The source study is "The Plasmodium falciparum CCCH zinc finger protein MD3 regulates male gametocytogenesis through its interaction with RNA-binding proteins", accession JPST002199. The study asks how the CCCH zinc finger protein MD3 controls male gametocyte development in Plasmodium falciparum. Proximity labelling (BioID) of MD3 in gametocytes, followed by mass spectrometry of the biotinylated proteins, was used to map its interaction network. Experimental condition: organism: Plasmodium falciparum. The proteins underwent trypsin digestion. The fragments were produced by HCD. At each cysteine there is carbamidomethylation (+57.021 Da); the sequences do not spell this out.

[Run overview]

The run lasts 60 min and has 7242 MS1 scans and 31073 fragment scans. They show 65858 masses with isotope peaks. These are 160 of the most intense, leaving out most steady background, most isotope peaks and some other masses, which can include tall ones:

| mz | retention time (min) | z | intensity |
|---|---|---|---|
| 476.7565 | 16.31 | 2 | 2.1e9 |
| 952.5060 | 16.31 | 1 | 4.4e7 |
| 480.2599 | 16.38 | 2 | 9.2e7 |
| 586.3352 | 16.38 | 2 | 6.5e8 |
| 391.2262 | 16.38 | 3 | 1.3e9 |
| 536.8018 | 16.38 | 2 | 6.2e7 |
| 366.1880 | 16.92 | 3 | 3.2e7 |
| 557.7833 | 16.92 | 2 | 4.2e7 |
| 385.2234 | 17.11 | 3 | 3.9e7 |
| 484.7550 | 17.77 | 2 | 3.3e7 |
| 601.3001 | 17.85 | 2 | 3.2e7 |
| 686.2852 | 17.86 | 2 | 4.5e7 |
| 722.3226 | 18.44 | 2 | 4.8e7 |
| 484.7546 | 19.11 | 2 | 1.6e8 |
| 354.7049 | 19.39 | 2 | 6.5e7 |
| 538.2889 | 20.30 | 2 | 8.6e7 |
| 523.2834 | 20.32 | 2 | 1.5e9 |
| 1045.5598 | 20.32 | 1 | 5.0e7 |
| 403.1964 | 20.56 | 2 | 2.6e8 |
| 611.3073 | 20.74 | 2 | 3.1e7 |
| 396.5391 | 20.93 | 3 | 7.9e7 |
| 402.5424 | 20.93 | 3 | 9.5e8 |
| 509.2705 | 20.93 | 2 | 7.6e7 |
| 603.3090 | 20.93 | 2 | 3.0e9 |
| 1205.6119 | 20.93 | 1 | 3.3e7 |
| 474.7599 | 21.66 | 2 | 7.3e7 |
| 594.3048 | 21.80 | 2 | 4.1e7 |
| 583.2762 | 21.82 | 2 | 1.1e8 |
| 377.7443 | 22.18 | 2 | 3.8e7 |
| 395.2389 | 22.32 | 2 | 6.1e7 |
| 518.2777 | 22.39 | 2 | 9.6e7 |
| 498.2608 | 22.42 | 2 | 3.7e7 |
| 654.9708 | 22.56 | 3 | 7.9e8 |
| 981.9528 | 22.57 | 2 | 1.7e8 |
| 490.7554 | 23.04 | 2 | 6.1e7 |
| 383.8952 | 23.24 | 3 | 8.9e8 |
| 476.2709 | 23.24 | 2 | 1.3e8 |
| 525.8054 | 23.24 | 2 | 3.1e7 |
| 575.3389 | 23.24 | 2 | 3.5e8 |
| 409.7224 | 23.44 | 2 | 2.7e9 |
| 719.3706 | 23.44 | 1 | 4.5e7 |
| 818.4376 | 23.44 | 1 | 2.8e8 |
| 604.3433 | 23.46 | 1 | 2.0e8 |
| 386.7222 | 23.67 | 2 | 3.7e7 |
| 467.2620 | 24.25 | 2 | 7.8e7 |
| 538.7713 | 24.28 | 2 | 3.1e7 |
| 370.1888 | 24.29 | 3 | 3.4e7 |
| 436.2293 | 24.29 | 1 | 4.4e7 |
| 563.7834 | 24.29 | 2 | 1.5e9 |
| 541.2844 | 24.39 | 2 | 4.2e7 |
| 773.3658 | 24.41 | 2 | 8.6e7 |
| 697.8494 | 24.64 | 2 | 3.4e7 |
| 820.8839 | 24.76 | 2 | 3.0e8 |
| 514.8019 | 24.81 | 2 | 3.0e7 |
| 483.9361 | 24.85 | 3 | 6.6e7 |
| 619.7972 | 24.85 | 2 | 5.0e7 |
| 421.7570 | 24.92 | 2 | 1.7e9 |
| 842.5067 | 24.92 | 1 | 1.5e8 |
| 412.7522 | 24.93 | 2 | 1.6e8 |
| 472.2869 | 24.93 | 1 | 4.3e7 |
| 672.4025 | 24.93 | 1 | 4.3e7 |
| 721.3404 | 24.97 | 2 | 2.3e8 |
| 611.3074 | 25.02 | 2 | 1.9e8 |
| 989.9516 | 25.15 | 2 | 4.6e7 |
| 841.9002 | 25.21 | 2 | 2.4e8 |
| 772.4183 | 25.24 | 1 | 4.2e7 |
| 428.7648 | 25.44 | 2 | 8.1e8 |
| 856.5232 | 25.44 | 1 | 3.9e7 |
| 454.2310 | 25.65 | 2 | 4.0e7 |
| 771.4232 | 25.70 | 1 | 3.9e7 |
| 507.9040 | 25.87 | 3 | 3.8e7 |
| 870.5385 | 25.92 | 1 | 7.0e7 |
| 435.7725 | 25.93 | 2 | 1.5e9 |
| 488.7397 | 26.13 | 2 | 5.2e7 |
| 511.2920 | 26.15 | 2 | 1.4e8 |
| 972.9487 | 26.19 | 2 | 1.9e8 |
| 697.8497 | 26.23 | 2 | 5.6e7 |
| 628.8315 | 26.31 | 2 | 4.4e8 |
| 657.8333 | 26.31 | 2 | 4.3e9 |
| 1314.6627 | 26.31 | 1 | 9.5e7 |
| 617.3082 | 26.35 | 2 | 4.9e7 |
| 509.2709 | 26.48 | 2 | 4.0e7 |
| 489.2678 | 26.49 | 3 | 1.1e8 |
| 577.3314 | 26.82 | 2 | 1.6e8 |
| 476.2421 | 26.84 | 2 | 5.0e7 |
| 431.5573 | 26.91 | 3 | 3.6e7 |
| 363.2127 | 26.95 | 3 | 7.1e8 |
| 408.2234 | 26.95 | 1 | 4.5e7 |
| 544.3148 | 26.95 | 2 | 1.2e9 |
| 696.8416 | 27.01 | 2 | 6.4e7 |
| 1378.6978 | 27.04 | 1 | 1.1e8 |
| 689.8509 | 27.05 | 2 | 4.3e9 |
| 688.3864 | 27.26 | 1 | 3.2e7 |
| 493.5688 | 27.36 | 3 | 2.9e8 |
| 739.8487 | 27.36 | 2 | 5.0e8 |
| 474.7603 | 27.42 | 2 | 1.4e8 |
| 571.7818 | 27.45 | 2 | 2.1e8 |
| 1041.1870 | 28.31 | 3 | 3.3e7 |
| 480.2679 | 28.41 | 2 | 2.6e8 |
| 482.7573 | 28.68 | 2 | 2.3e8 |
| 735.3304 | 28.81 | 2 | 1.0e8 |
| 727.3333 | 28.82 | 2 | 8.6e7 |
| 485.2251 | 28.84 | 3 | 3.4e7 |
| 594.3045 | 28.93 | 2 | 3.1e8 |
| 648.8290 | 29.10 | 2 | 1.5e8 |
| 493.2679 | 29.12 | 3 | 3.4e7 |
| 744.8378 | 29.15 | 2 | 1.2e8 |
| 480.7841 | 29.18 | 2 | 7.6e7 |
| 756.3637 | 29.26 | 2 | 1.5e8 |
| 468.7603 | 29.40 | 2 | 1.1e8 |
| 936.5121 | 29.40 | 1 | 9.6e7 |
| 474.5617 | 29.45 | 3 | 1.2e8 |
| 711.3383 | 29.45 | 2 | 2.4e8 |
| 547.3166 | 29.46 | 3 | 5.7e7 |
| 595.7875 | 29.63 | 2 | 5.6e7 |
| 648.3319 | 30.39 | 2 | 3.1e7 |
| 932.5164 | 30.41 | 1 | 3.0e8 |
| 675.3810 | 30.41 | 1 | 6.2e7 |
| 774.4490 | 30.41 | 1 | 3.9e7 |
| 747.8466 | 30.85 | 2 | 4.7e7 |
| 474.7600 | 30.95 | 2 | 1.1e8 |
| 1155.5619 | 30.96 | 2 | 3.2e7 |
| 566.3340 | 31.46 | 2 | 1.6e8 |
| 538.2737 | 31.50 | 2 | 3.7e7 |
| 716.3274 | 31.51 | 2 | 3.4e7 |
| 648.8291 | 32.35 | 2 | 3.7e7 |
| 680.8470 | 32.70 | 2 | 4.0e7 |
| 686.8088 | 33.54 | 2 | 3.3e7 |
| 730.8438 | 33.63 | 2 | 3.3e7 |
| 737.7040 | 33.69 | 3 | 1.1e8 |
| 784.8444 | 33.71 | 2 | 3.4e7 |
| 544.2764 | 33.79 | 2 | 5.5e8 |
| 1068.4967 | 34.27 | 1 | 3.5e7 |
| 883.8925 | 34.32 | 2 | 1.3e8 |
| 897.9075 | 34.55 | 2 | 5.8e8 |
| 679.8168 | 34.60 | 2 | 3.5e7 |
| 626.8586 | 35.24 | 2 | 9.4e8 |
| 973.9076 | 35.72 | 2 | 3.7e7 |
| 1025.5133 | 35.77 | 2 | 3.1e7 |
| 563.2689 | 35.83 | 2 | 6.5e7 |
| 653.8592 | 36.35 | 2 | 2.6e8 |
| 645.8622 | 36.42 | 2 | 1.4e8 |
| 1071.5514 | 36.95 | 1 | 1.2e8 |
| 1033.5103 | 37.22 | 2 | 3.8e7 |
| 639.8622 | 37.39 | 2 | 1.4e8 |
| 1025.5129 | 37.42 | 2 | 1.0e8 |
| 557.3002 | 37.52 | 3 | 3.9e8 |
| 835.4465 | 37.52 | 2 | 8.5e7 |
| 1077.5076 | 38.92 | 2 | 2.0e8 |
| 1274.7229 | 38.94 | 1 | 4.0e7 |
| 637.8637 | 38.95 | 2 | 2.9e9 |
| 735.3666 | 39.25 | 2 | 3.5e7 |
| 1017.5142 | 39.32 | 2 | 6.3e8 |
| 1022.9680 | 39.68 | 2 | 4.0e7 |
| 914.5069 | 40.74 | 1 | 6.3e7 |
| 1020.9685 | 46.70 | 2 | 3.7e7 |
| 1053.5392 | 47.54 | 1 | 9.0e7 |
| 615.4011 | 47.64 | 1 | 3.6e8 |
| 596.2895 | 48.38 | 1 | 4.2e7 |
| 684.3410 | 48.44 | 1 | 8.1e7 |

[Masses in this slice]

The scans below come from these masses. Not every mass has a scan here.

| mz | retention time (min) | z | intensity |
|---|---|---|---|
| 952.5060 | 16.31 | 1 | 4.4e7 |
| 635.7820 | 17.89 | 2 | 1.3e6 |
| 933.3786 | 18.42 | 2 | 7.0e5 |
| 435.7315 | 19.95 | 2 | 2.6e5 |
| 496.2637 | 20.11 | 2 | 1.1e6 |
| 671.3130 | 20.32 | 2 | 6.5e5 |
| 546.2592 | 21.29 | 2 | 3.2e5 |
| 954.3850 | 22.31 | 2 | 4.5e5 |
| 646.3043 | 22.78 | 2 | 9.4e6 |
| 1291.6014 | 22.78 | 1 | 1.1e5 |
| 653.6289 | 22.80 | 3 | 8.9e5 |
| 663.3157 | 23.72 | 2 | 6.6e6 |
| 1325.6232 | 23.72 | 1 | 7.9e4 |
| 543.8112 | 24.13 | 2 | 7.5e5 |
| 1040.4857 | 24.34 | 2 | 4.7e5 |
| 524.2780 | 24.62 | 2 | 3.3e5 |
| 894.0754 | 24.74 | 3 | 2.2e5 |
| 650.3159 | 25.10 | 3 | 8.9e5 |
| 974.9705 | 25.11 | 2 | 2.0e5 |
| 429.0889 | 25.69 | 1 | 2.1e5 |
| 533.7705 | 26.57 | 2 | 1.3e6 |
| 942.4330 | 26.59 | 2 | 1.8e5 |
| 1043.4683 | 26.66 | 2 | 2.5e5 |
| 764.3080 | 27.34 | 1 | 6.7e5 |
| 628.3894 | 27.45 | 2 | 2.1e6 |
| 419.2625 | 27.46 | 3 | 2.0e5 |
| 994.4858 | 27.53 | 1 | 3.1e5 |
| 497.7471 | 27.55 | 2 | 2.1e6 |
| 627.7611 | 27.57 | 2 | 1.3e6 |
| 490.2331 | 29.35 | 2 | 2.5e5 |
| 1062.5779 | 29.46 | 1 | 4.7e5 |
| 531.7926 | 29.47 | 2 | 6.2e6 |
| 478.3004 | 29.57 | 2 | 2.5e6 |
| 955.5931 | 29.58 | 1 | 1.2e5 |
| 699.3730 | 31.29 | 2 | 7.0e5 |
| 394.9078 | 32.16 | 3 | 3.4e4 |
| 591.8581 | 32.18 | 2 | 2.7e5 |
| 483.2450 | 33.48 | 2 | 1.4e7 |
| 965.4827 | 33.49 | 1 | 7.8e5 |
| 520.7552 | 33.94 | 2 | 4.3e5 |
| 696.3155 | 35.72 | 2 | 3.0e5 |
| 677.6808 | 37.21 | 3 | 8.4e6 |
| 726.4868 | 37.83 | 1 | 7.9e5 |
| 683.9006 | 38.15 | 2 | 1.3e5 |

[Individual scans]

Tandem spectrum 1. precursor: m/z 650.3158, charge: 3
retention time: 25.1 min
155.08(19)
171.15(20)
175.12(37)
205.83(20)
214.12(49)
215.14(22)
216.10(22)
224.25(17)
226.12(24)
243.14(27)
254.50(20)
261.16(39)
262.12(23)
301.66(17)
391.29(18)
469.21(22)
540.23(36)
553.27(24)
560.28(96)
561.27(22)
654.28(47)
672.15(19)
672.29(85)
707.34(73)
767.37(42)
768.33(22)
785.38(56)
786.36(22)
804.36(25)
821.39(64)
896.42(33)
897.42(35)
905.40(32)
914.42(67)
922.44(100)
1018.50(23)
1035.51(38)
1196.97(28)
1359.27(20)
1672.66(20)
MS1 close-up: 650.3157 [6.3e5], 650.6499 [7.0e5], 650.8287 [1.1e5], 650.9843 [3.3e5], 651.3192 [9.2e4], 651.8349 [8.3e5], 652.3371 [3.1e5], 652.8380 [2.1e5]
Fragment matches: internal IT 215.14, internal TN 216.10, internal IE 243.14, y2+ 261.16, internal NF 262.12, y5+ 560.28, b6-H2O+ 654.28, b6+ 672.29, y6+ 707.34, b7-H2O+ 767.37, b7+ 785.38, y7-NH3+ 804.36, y7+ 821.39, b8-H2O+ 896.42, b8-H2O+ 13C 897.42, y8-NH3+ 905.40, b8+ 914.42, y8+ 922.44, y9-NH3+ 1018.50, y9+ 1035.51
Match: EDNKANIEITNFNNANK (prob. 99%)

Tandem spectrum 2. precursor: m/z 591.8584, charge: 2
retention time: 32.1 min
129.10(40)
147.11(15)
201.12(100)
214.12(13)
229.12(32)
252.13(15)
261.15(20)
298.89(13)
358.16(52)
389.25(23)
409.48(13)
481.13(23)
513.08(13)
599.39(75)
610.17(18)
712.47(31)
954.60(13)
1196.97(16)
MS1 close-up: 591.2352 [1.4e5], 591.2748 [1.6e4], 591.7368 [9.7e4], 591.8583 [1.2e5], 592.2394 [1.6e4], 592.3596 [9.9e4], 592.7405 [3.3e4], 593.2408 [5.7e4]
Fragment matches: y1-H2O+ 129.10, y1+ 147.11, a2+ 201.12, b2+ 229.12, y2+ 261.15, b3+ 358.16, y3+ 389.25, y5+ 599.39, y6+ 712.47, y8+ 954.60
Match: DIEIIPLKNK (prob. 99%)

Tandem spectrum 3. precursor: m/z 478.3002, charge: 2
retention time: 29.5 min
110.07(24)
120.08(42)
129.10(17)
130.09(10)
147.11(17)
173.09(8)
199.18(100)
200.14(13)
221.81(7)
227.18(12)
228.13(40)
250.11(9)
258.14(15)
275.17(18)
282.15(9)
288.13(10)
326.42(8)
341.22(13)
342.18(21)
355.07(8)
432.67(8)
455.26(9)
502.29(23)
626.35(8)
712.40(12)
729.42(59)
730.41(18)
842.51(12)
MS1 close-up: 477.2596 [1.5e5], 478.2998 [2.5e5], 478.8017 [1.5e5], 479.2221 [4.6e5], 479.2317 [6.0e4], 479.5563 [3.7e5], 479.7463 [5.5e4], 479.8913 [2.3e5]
Fragment matches: y1-H2O+ 129.10, y1-NH3+ 130.09, y1+ 147.11, a2+ 199.18, internal IN-CO 200.14, b2+ 227.18, internal IN 228.13, y2-NH3+ 258.14, y2+ 275.17, b3+ 341.22, internal NLN 342.18, internal INLN 455.26, y4+ 502.29, y6-NH3+ 712.40, y6+ 729.42, y7+ 842.51
Match: LINLNIQK (prob. 99%)

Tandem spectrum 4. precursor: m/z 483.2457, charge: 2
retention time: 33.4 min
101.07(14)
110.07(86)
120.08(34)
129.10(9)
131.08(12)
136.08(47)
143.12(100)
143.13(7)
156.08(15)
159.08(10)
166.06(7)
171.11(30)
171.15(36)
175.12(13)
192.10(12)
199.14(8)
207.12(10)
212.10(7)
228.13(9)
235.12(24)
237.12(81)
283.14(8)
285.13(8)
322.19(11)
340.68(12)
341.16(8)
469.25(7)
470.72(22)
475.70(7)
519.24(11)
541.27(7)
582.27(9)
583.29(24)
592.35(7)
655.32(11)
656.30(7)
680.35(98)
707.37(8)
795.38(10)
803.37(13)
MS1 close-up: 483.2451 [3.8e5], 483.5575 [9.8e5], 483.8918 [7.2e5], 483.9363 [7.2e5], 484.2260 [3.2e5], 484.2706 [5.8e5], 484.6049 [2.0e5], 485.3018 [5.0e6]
Fragment matches: F immonium 120.08, a2+ 143.12, b2+ 171.11, y1+ 175.12, y2+ 322.19, y5++ 340.68, y3+ 469.25, y4+ 583.29, y5+ 680.35, y6+ 795.38
Match: GLDPNFFR (prob. 99%)

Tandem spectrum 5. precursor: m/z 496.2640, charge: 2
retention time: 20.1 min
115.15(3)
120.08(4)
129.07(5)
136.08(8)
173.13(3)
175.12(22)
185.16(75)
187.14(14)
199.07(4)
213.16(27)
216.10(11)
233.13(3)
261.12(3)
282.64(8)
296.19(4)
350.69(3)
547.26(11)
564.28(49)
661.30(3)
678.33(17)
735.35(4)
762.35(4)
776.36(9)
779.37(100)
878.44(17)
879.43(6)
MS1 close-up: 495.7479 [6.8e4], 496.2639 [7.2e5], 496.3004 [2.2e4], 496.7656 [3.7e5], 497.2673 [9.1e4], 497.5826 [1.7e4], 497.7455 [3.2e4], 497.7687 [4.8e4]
Fragment matches: Y immonium 136.08, y1+ 175.12, a2+ 185.16, b2+ 213.16, internal TN 216.10, internal PY-CO 233.13, internal PY 261.12, y4++ 282.64, b3-H2O+ 296.19, y4-NH3+ 547.26, y4+ 564.28, y5-NH3+ 661.30, y5+ 678.33, y6-NH3+ 762.35, y6+ 779.37, y7+ 878.44, y7+ 13C 879.43
Match: IVTNPYER (prob. 99%)

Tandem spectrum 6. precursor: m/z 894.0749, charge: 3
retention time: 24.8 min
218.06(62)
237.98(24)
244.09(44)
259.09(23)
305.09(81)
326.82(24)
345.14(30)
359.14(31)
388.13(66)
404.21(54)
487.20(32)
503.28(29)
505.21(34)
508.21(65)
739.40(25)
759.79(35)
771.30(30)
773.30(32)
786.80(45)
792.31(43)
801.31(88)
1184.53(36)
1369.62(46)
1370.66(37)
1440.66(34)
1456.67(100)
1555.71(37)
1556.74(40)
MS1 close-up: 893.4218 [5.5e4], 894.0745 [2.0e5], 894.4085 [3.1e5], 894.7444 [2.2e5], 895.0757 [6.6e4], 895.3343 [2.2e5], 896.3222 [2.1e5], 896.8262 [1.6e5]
Fragment matches: b2+ 218.06, internal DQ 244.09, b3+ 305.09, internal TDQ 345.14, b4-H2O+ 388.13, y3+ 404.21, b5-H2O+ 487.20, y4+ 503.28, b5+ 505.21, internal TDQY 508.21, y6+ 739.40, y10+ 1184.53, y12+ 1369.62, y13+ 1456.67, y14+ 1555.71
Match: CGSTVITDQYVSGQDNSEHVVQEK (prob. 90%)

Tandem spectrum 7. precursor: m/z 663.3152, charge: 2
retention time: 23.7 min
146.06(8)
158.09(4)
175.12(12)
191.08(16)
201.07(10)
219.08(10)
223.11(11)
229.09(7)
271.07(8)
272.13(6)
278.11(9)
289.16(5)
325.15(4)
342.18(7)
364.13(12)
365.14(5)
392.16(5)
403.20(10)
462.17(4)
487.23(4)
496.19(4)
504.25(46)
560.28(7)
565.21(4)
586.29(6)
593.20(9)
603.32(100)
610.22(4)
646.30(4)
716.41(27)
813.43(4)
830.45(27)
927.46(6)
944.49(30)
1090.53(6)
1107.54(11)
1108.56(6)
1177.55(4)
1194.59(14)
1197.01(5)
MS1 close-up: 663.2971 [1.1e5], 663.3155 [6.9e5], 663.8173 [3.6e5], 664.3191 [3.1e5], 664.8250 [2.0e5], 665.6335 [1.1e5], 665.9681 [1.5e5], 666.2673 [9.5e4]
Fragment matches: y1-NH3+ 158.09, y1+ 175.12, a2+ 191.08, b2-H2O+ 201.07, b2+ 219.08, internal NN 229.09, y2-NH3+ 272.13, internal YN 278.11, y2+ 289.16, internal NNI 342.18, b3-H2O+ 364.13, internal SYN 365.14, internal YNN 392.16, y3+ 403.20, y4-NH3+ 487.23, b4+ 496.19, y4+ 504.25, y5-NH3+ 586.29, b5-NH3+ 593.20, y5+ 603.32, b5+ 610.22, y6+ 716.41, y7-NH3+ 813.43, y7+ 830.45, y8-NH3+ 927.46, y8+ 944.49, y9-NH3+ 1090.53, y9+ 1107.54, y9+ 13C 1108.56, y10-NH3+ 1177.55, y10+ 1194.59
Match: MSYNNIVTNNR (prob. 99%)

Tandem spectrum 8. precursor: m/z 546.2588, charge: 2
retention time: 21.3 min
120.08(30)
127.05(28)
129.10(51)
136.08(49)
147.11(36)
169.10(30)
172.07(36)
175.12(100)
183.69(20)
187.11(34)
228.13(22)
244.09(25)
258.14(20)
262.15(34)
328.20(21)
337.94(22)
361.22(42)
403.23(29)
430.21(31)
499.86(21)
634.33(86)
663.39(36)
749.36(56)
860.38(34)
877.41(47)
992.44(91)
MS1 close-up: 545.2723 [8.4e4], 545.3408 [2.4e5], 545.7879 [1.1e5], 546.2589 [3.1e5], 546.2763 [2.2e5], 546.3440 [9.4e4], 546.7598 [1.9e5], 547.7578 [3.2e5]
Fragment matches: y1+ 175.12, a2+ 187.11, internal DQ 244.09, y2+ 262.15, y3+ 361.22, y7-H2O++ 430.21, y5+ 634.33, y6+ 749.36, y7-NH3+ 860.38, y7+ 877.41, y8+ 992.44
Match: VDQDSWVSR (prob. 99%)

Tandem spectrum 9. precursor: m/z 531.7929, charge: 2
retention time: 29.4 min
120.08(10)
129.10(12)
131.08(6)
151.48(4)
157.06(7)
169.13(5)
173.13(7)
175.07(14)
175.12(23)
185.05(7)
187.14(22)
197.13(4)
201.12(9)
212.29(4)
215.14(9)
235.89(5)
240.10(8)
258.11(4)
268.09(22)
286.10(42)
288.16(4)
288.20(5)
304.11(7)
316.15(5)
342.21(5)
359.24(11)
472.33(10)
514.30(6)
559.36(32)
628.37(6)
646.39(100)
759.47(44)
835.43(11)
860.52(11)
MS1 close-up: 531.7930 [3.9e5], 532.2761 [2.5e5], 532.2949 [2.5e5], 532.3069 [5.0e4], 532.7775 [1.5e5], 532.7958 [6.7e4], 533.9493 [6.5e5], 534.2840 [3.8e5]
Fragment matches: internal LS-CO 173.13, a2+ 175.07, y1+ 175.12, b2-H2O+ 185.05, internal TL-CO 187.14, internal TL-H2O 197.13, internal LS 201.12, internal TL 215.14, b3-H2O+ 286.10, internal LSS 288.16, y2+ 288.20, b3+ 304.11, y3-NH3+ 342.21, y3+ 359.24, y4+ 472.33, y5+ 559.36, y6-H2O+ 628.37, y6+ 646.39, y7+ 759.47, y8+ 860.52
Match: DSTLSSIAIR (prob. 99%)

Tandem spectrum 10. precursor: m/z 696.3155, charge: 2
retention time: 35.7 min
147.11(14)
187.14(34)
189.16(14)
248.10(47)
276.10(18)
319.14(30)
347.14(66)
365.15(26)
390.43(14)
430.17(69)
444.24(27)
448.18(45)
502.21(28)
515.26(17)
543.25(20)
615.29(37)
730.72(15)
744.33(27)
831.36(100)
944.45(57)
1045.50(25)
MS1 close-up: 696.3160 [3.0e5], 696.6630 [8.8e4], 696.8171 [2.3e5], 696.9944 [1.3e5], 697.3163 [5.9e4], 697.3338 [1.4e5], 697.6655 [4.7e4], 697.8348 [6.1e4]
Fragment matches: y1+ 147.11, b3+ 448.18, y4-NH3+ 515.26, b4-H2O+ 543.25, y6+ 744.33, y7+ 831.36, y8+ 944.45, y9+ 1045.50
Match: WCTISDPEQQK (prob. 99%)

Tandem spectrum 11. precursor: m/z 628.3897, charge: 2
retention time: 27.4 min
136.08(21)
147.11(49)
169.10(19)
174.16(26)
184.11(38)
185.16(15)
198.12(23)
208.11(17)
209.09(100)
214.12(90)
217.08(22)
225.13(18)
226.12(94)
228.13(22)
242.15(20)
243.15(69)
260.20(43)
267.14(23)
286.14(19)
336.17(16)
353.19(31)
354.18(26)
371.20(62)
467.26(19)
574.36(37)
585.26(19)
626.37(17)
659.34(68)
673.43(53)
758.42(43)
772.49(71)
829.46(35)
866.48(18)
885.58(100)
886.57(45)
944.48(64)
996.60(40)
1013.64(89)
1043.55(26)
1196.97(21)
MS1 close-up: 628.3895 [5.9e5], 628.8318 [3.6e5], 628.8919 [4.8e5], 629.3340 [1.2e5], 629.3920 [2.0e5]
Fragment matches: y1+ 147.11, b2-H2O+ 225.13, b2-NH3+ 226.12, internal QI 242.15, b2+ 243.15, y2+ 260.20, b3-H2O+ 353.19, b3-NH3+ 354.18, b3+ 371.20, b4-NH3+ 467.26, y5+ 574.36, y6+ 673.43, y7+ 772.49, b8-NH3+ 866.48, y8+ 885.58, y8+ 13C 886.57, y9+ 1013.64
Match: NKQIVVNSILK (prob. 99%)
Probably mixed in: VNVDAVGGEALGR/2 at m/z 628.83, with b2+ 214.12, y7+ 659.34, y8+ 758.42, y9+ 829.46, y10+ 944.48, y11+ 1043.55

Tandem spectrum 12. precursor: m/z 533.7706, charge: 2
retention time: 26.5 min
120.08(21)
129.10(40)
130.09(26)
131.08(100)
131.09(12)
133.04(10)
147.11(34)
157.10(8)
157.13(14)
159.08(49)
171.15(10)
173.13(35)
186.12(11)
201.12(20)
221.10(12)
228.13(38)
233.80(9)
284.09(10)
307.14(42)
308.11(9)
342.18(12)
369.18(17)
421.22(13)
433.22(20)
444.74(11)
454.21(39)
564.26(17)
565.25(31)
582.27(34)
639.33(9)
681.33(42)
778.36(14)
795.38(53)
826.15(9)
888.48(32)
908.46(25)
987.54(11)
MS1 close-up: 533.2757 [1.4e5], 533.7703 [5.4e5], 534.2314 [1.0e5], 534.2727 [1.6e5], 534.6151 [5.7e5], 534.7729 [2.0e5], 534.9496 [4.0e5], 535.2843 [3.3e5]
Fragment matches: F immonium 120.08, y1-H2O+ 129.10, y1-NH3+ 130.09, a2+ 131.08, C(cam) immonium 133.04, y1+ 147.11, b2+ 159.08, internal LN 228.13, y2+ 307.14, internal FC 308.11, internal NVQ 342.18, b4-NH3+ 369.18, y3+ 454.21, y4-H2O+ 564.26, y4-NH3+ 565.25, y4+ 582.27, y5+ 681.33, y6-NH3+ 778.36, y6+ 795.38, y7+ 908.46
Match: SALNVQFCK (prob. 99%)

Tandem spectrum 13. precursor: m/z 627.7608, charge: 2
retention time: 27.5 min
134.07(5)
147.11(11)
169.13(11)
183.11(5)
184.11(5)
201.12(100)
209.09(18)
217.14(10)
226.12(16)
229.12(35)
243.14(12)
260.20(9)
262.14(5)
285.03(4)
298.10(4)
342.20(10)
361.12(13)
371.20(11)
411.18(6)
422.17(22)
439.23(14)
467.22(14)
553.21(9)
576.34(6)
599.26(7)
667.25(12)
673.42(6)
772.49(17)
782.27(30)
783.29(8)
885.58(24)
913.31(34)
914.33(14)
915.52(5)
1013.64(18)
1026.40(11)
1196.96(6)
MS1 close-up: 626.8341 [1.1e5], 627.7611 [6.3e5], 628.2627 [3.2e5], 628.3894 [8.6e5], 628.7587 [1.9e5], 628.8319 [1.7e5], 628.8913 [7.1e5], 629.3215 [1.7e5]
Fragment matches: y1+ 147.11, a2+ 201.12, b2+ 229.12, y2+ 262.14, b3+ 342.20, internal MDN 361.12, y3+ 422.17, y4+ 553.21, y5+ 667.25, y6+ 782.27, y6+ 13C 783.29, y7+ 913.31, y7+ 13C 914.33, y8+ 1026.40
Match: DIIMDNMCDK (prob. 99%)
Probably mixed in: NKQIVVNSILK/2 at m/z 628.39, with b2+ 243.14, y2+ 260.20, b3+ 371.20, y6+ 673.42, y7+ 772.49, y8+ 885.58, y9+ 1013.64

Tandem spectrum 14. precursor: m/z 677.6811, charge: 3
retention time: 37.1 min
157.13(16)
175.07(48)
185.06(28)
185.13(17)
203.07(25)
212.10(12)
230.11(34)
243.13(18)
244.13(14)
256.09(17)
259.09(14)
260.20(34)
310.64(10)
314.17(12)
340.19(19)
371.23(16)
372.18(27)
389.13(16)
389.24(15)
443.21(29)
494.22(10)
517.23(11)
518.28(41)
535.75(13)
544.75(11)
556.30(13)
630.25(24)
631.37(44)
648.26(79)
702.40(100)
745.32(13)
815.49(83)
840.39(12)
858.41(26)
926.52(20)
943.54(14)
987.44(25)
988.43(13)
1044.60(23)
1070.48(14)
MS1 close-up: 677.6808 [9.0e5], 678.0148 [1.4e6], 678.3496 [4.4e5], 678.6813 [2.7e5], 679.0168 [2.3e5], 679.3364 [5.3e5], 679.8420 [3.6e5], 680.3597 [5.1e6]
Fragment matches: internal LA-CO 157.13, a2+ 175.07, b2-H2O+ 185.06, internal LA 185.13, b2+ 203.07, internal TQ-H2O 212.10, internal TQ 230.11, internal LE 243.13, internal DK 244.13, b3-H2O+ 256.09, internal EE 259.09, y2+ 260.20, internal AIE 314.17, internal PLE 340.19, y3-H2O+ 371.23, internal IEE 372.18, b4+ 389.13, y3+ 389.24, internal AIEE 443.21, b9++ 494.22, b5+ 517.23, y4+ 518.28, b10-H2O++ 535.75, b10++ 544.75, b6-H2O+ 630.25, y5+ 631.37, b6+ 648.26, y6+ 702.40, b7+ 745.32, y7+ 815.49, b8-H2O+ 840.39, b8+ 858.41, y8-NH3+ 926.52, y8+ 943.54, b9+ 987.44, b9+ 13C 988.43, y9+ 1044.60, b10-H2O+ 1070.48
Match: DSADKMPLETQLAIEEIK (prob. 70%); else DSADKMPLETQLALEEIK (prob. 30%)

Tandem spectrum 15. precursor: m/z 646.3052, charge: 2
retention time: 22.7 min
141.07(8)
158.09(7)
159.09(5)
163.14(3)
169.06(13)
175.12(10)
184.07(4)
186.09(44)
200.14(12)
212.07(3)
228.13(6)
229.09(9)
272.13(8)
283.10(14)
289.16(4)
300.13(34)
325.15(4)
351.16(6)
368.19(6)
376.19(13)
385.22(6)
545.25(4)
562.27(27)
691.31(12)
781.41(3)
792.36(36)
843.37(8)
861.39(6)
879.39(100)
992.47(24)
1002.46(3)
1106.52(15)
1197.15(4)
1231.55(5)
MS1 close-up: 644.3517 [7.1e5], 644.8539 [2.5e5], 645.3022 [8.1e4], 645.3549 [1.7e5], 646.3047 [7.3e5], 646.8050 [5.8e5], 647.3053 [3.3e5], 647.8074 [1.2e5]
Fragment matches: a2+ 158.09, W immonium 159.09, b2-NH3+ 169.06, y1+ 175.12, b2+ 186.09, internal NL-CO 200.14, internal NL 228.13, internal NN 229.09, a3+ 272.13, b3-NH3+ 283.10, y2+ 289.16, b3+ 300.13, y3+ 376.19, y4-NH3+ 545.25, y4+ 562.27, y5+ 691.31, y6+ 792.36, y7-H2O+ 861.39, y7+ 879.39, y8+ 992.47, y9+ 1106.52
Match: ANNLSTEWSNR (prob. 99%)

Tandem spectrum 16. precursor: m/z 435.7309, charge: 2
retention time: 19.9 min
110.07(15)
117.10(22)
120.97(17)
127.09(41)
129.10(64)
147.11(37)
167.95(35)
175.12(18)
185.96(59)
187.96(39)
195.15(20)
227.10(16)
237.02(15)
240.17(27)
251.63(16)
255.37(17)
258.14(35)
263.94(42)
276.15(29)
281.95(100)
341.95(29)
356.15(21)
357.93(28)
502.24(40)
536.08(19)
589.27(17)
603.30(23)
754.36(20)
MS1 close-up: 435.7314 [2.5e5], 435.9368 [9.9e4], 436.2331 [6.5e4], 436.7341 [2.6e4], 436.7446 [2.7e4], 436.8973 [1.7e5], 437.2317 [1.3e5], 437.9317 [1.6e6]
Fragment matches: -
Match: no reliable match

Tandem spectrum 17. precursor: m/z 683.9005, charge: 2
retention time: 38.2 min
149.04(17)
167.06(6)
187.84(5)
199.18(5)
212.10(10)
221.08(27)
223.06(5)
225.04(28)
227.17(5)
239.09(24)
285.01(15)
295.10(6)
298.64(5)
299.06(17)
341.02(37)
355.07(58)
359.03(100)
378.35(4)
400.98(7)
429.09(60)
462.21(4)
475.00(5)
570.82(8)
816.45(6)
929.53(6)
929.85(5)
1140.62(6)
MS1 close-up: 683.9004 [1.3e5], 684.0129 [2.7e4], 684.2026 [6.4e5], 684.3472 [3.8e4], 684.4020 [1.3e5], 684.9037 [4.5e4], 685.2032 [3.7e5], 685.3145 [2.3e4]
Fragment matches: a2+ 199.18, b2+ 227.17, y10++ 570.82, y7+ 816.45, y8+ 929.53, y10+ 1140.62
Match: LLPNIEELAVQK (prob. 90%)

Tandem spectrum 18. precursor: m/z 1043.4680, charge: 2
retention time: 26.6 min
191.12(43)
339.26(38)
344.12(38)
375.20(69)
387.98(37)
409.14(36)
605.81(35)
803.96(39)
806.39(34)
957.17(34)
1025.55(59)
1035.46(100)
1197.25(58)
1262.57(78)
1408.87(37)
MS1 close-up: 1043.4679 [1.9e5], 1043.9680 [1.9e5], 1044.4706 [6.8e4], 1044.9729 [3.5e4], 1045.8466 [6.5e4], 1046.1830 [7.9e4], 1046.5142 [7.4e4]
Fragment matches: a2+ 191.12, internal NND 344.12, y3+ 375.20, y7+ 806.39, y9+ 1035.46, y11+ 1262.57
Match: AFYNNDVNIDNM[Oxidation]GNINNK (prob. 60%); else another sequence or form (prob. 40%)

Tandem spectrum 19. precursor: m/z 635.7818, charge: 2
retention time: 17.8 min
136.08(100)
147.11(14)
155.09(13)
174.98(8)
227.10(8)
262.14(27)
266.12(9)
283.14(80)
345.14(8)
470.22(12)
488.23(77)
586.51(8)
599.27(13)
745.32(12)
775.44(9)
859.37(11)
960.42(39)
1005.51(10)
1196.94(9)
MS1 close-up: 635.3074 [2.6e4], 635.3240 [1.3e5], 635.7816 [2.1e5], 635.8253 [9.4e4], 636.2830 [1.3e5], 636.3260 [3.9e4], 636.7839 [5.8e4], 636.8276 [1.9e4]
Fragment matches: Y immonium 136.08, y1+ 147.11, internal PE 227.10, y2+ 262.14, a2+ 283.14, internal TNE 345.14, y4-H2O+ 470.22, y4+ 488.23, y5-NH3+ 599.27, y6+ 745.32, y7+ 859.37, y8+ 960.42
Match: FYTNEQPEDK (prob. 99%)

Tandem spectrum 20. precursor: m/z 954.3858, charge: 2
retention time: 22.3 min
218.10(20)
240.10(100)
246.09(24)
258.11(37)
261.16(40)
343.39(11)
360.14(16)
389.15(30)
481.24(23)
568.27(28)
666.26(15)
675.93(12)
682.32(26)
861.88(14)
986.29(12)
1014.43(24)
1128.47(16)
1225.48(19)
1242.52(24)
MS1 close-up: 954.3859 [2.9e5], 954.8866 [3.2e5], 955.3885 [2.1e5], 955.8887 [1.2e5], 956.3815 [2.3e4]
Fragment matches: internal NM-CO 218.10, b2-H2O+ 240.10, internal NM 246.09, b2+ 258.11, y2+ 261.16, internal NMN 360.14, b3+ 389.15, y4+ 481.24, y5+ 568.27, b5+ 666.26, y6+ 682.32, y9+ 1014.43, y10+ 1128.47, y11-NH3+ 1225.48, y11+ 1242.52
Match: [Acetyl]-TNMNYNNSNMNSGYNK (prob. 99%)

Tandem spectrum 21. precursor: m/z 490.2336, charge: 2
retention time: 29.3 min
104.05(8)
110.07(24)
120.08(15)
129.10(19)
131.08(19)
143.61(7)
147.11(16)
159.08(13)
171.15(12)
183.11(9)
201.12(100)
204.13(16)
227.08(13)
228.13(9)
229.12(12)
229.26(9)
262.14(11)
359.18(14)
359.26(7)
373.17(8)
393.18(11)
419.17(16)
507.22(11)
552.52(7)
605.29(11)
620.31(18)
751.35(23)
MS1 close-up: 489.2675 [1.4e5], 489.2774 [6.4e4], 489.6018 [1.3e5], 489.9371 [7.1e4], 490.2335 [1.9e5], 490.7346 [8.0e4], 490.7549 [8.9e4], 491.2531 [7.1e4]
Fragment matches: M immonium 104.05, y1-H2O+ 129.10, y1+ 147.11, a2+ 201.12, internal LN 228.13, b2+ 229.12, y2+ 262.14, internal MLN 359.18, y3+ 393.18, y4+ 507.22, y5+ 620.31, y6+ 751.35
Match: DIMLNMDK (prob. 99%)

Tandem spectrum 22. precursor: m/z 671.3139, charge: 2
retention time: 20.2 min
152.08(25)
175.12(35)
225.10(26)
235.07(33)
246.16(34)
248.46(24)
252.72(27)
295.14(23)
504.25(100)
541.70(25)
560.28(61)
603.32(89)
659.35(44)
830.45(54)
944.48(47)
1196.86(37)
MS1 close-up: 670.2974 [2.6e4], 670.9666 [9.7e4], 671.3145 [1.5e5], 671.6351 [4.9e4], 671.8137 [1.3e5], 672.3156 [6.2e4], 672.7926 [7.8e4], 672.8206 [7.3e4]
Against scan 7, this peptide measures about 16.00 Da heavier. Recurring here: that scan's y1+, y4+, y5+, y7+ and y8+. Shifted by that mass: that scan's b2+ to 235.07.
Fragment matches: y1+ 175.12, b2+ 235.07, y4+ 504.25, y5+ 603.32, y7+ 830.45, y8+ 944.48
Match: M[Oxidation]SYNNIVTNNR (prob. 99%)

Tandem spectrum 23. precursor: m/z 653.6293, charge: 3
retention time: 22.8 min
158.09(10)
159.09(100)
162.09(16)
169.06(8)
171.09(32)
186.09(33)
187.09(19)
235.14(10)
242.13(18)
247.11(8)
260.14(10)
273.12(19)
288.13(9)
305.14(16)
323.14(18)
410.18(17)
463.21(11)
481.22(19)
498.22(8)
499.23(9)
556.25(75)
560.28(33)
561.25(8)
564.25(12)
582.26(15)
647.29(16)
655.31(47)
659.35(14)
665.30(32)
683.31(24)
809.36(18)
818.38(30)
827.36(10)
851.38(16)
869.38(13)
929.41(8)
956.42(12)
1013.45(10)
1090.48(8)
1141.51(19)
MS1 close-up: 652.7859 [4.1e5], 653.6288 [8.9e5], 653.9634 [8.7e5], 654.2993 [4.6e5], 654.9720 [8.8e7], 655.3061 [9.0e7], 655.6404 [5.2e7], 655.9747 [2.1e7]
Fragment matches: -
Match: unassigned

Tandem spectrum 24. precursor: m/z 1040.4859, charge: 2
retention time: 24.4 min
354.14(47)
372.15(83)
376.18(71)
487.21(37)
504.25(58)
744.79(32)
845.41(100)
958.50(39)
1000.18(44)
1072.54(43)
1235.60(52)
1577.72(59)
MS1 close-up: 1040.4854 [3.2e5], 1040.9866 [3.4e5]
Fragment matches: b4-H2O+ 372.15, y3+ 376.18, y4-NH3+ 487.21, y4+ 504.25, y7+ 845.41, y8+ 958.50, y9+ 1072.54, b11+ 1235.60, y13+ 1577.72
Match: SNTSINNNYNINNIQNDK (prob. 90%)

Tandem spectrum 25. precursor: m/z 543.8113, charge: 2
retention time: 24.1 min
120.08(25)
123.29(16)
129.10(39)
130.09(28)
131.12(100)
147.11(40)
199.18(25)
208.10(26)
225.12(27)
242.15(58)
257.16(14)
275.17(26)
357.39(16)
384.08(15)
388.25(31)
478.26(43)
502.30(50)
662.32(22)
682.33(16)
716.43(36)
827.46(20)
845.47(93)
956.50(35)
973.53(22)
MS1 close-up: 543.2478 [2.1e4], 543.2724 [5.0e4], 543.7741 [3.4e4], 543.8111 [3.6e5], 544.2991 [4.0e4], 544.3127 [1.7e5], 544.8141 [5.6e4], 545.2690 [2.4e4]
Fragment matches: y1-H2O+ 129.10, y1-NH3+ 130.09, y1+ 147.11, b2-NH3+ 225.12, b2+ 242.15, y2-H2O+ 257.16, y2+ 275.17, y3+ 388.25, y8-H2O++ 478.26, y4+ 502.30, b6-NH3+ 682.33, y6+ 716.43, y7-H2O+ 827.46, y7+ 845.47, y8-NH3+ 956.50, y8+ 973.53
Match: LQETINLQK (prob. 99%)

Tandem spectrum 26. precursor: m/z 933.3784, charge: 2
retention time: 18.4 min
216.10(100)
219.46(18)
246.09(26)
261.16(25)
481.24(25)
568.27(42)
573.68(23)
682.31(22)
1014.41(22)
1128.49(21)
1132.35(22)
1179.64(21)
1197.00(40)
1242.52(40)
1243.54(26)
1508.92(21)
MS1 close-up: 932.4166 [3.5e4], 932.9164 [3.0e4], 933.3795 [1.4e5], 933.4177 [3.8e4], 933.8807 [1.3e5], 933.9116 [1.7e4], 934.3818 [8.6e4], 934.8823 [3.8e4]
Relative to scan 20, the neutral mass is about 42.01 Da lighter. Recurring here: that scan's y2+, y4+, y5+, y6+, y9+, y10+ and y11+. Moved by the same mass: that scan's b2+ to 216.10.
Fragment matches: b2+ 216.10, internal NM 246.09, y2+ 261.16, y4+ 481.24, y5+ 568.27, y6+ 682.31, y9+ 1014.41, y10+ 1128.49, y11+ 1242.52, y11+ 13C 1243.54
Match: TNMNYNNSNMNSGYNK (prob. 99%)

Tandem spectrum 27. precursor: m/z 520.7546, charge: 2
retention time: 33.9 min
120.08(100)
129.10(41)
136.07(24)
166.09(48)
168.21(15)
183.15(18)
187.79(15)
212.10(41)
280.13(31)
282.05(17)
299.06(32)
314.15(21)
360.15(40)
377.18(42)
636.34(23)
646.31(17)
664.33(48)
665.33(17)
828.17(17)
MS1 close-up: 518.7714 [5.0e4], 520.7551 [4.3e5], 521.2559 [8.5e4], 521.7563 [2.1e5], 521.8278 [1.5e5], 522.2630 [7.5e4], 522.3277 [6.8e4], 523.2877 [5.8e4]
Fragment matches: F immonium 120.08, y1+ 166.09, internal PN 212.10, y2+ 280.13, y3-NH3+ 360.15, y3+ 377.18, a6+ 636.34, b6-H2O+ 646.31, b6+ 664.33, b6+ 13C 665.33
Match: KSDFSVPNF (prob. 90%)

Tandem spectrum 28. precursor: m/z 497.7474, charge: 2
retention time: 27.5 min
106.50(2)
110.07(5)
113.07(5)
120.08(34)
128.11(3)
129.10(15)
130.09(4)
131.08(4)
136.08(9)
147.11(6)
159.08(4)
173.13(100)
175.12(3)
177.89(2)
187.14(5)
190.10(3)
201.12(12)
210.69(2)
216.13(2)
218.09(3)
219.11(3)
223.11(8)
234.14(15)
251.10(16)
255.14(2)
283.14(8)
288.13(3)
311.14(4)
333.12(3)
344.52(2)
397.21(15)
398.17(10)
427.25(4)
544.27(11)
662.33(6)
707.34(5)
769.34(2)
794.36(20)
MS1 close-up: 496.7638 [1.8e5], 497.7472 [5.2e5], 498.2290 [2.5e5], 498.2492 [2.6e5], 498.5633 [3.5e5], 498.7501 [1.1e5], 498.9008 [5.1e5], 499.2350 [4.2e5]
Fragment matches: F immonium 120.08, y1-H2O+ 129.10, y1-NH3+ 130.09, Y immonium 136.08, y1+ 147.11, a2+ 173.13, b2+ 201.12, y2-H2O+ 216.13, internal SY-CO 223.11, y2+ 234.14, internal SY 251.10, internal YF-CO 283.14, internal YF 311.14, y3+ 397.21, internal SYF 398.17, y4+ 544.27, y5+ 707.34, y6+ 794.36
Match: SLSYFYSK (prob. 99%)

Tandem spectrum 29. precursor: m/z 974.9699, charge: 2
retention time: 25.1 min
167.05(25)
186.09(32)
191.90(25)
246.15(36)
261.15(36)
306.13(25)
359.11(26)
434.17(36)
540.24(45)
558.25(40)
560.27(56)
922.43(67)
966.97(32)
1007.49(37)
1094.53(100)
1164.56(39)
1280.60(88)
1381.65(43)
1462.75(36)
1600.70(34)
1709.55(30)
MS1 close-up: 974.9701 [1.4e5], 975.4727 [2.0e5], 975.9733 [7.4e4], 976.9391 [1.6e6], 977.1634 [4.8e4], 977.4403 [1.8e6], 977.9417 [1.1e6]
Same neutral mass as scan 1, in a different charge state and at about the same time. Shared peaks include that scan's y2+, y5+ and y8+.
Fragment matches: internal AN 186.09, y2+ 261.15, b3+ 359.11, b5-H2O+ 540.24, b5+ 558.25, y5+ 560.27, y8+ 922.43, y10+ 1164.56, y13+ 1462.75, b14-NH3+ 1600.70
Match: EDNKANIEITNFNNANK (prob. 90%)

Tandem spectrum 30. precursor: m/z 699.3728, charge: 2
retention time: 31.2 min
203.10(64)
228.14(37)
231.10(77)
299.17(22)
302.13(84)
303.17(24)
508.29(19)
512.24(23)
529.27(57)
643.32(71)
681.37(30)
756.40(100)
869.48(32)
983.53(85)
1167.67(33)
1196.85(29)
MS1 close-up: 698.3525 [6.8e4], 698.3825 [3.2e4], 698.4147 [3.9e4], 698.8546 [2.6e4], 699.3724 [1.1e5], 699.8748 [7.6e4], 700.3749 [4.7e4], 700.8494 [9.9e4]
Fragment matches: a2+ 203.10, internal LN 228.14, b2+ 231.10, internal ALN 299.17, b3+ 302.13, y2+ 303.17, b5-NH3+ 512.24, b5+ 529.27, y5+ 643.32, y6+ 756.40, b8+ 869.48, y8+ 983.53, y10+ 1167.67
Match: TEALNLINPEQR (prob. 99%)

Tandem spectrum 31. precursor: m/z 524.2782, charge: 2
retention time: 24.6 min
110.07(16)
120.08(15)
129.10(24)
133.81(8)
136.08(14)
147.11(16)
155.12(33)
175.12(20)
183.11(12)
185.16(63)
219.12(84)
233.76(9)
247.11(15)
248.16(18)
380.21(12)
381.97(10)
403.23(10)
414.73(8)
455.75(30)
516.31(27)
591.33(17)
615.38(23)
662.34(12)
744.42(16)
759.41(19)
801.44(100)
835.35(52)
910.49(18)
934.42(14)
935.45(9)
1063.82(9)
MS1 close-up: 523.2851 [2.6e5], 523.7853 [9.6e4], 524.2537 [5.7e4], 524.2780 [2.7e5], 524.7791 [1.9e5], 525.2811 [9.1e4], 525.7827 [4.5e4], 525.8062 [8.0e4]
Fragment matches: y1+ 175.12, b2-CH4SO+ 183.11, a2+ 219.12, b2+ 247.11, y3+ 403.23, y4+ 516.31, y5+ 615.38, y7+ 801.44
Match: M[Oxidation]VGEVLVER (prob. 99%)

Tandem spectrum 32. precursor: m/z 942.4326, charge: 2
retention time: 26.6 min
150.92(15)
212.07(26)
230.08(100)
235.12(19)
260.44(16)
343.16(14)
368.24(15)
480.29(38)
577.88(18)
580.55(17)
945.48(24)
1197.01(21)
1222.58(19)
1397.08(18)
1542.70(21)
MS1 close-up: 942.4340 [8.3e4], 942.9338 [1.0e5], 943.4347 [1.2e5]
Fragment matches: b2-H2O+ 212.07, b2+ 230.08, internal PH 235.12, b3+ 343.16, y4+ 480.29, y8+ 945.48, y10+ 1222.58
Match: DNISTMNYTNYSPHVK (prob. 90%)

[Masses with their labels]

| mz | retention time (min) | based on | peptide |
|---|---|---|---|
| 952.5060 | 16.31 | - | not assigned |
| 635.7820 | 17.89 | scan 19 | FYTNEQPEDK |
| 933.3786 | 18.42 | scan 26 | TNMNYNNSNMNSGYNK |
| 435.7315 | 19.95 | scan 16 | not assigned |
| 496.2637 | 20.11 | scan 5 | IVTNPYER |
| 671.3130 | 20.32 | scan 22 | M[Oxidation]SYNNIVTNNR |
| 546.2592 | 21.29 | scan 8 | VDQDSWVSR |
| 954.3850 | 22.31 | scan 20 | [Acetyl]-TNMNYNNSNMNSGYNK |
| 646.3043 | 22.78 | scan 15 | ANNLSTEWSNR |
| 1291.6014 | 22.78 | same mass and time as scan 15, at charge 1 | ANNLSTEWSNR |
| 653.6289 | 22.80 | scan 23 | not assigned |
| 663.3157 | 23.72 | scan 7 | MSYNNIVTNNR |
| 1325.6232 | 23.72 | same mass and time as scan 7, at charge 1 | MSYNNIVTNNR |
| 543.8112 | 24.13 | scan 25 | LQETINLQK |
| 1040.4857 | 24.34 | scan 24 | SNTSINNNYNINNIQNDK |
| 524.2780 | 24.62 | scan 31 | M[Oxidation]VGEVLVER |
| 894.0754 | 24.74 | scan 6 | CGSTVITDQYVSGQDNSEHVVQEK |
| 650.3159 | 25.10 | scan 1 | EDNKANIEITNFNNANK |
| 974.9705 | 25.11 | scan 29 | EDNKANIEITNFNNANK |
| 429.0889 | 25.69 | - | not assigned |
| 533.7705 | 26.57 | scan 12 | SALNVQFCK |
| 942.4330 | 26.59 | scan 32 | DNISTMNYTNYSPHVK |
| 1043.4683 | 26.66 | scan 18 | AFYNNDVNIDNM[Oxidation]GNINNK (uncertain) |
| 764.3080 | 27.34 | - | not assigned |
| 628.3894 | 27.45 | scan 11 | NKQIVVNSILK |
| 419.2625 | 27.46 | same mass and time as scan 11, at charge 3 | NKQIVVNSILK |
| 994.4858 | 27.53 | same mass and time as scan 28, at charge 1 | SLSYFYSK |
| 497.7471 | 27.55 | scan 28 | SLSYFYSK |
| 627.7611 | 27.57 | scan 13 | DIIMDNMCDK |
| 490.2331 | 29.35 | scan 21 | DIMLNMDK |
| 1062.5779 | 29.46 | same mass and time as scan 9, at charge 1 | DSTLSSIAIR |
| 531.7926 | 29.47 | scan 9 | DSTLSSIAIR |
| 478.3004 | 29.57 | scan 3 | LINLNIQK |
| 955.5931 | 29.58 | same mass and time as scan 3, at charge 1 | LINLNIQK |
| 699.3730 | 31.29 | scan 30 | TEALNLINPEQR |
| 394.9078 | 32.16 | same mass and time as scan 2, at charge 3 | DIEIIPLKNK |
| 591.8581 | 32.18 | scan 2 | DIEIIPLKNK |
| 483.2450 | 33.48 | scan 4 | GLDPNFFR |
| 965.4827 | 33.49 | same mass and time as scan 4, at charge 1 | GLDPNFFR |
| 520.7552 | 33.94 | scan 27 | KSDFSVPNF |
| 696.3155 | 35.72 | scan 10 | WCTISDPEQQK |
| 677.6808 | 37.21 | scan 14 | DSADKMPLETQLAIEEIK (I or L uncertain) |
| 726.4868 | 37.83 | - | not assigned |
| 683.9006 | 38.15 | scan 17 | LLPNIEELAVQK |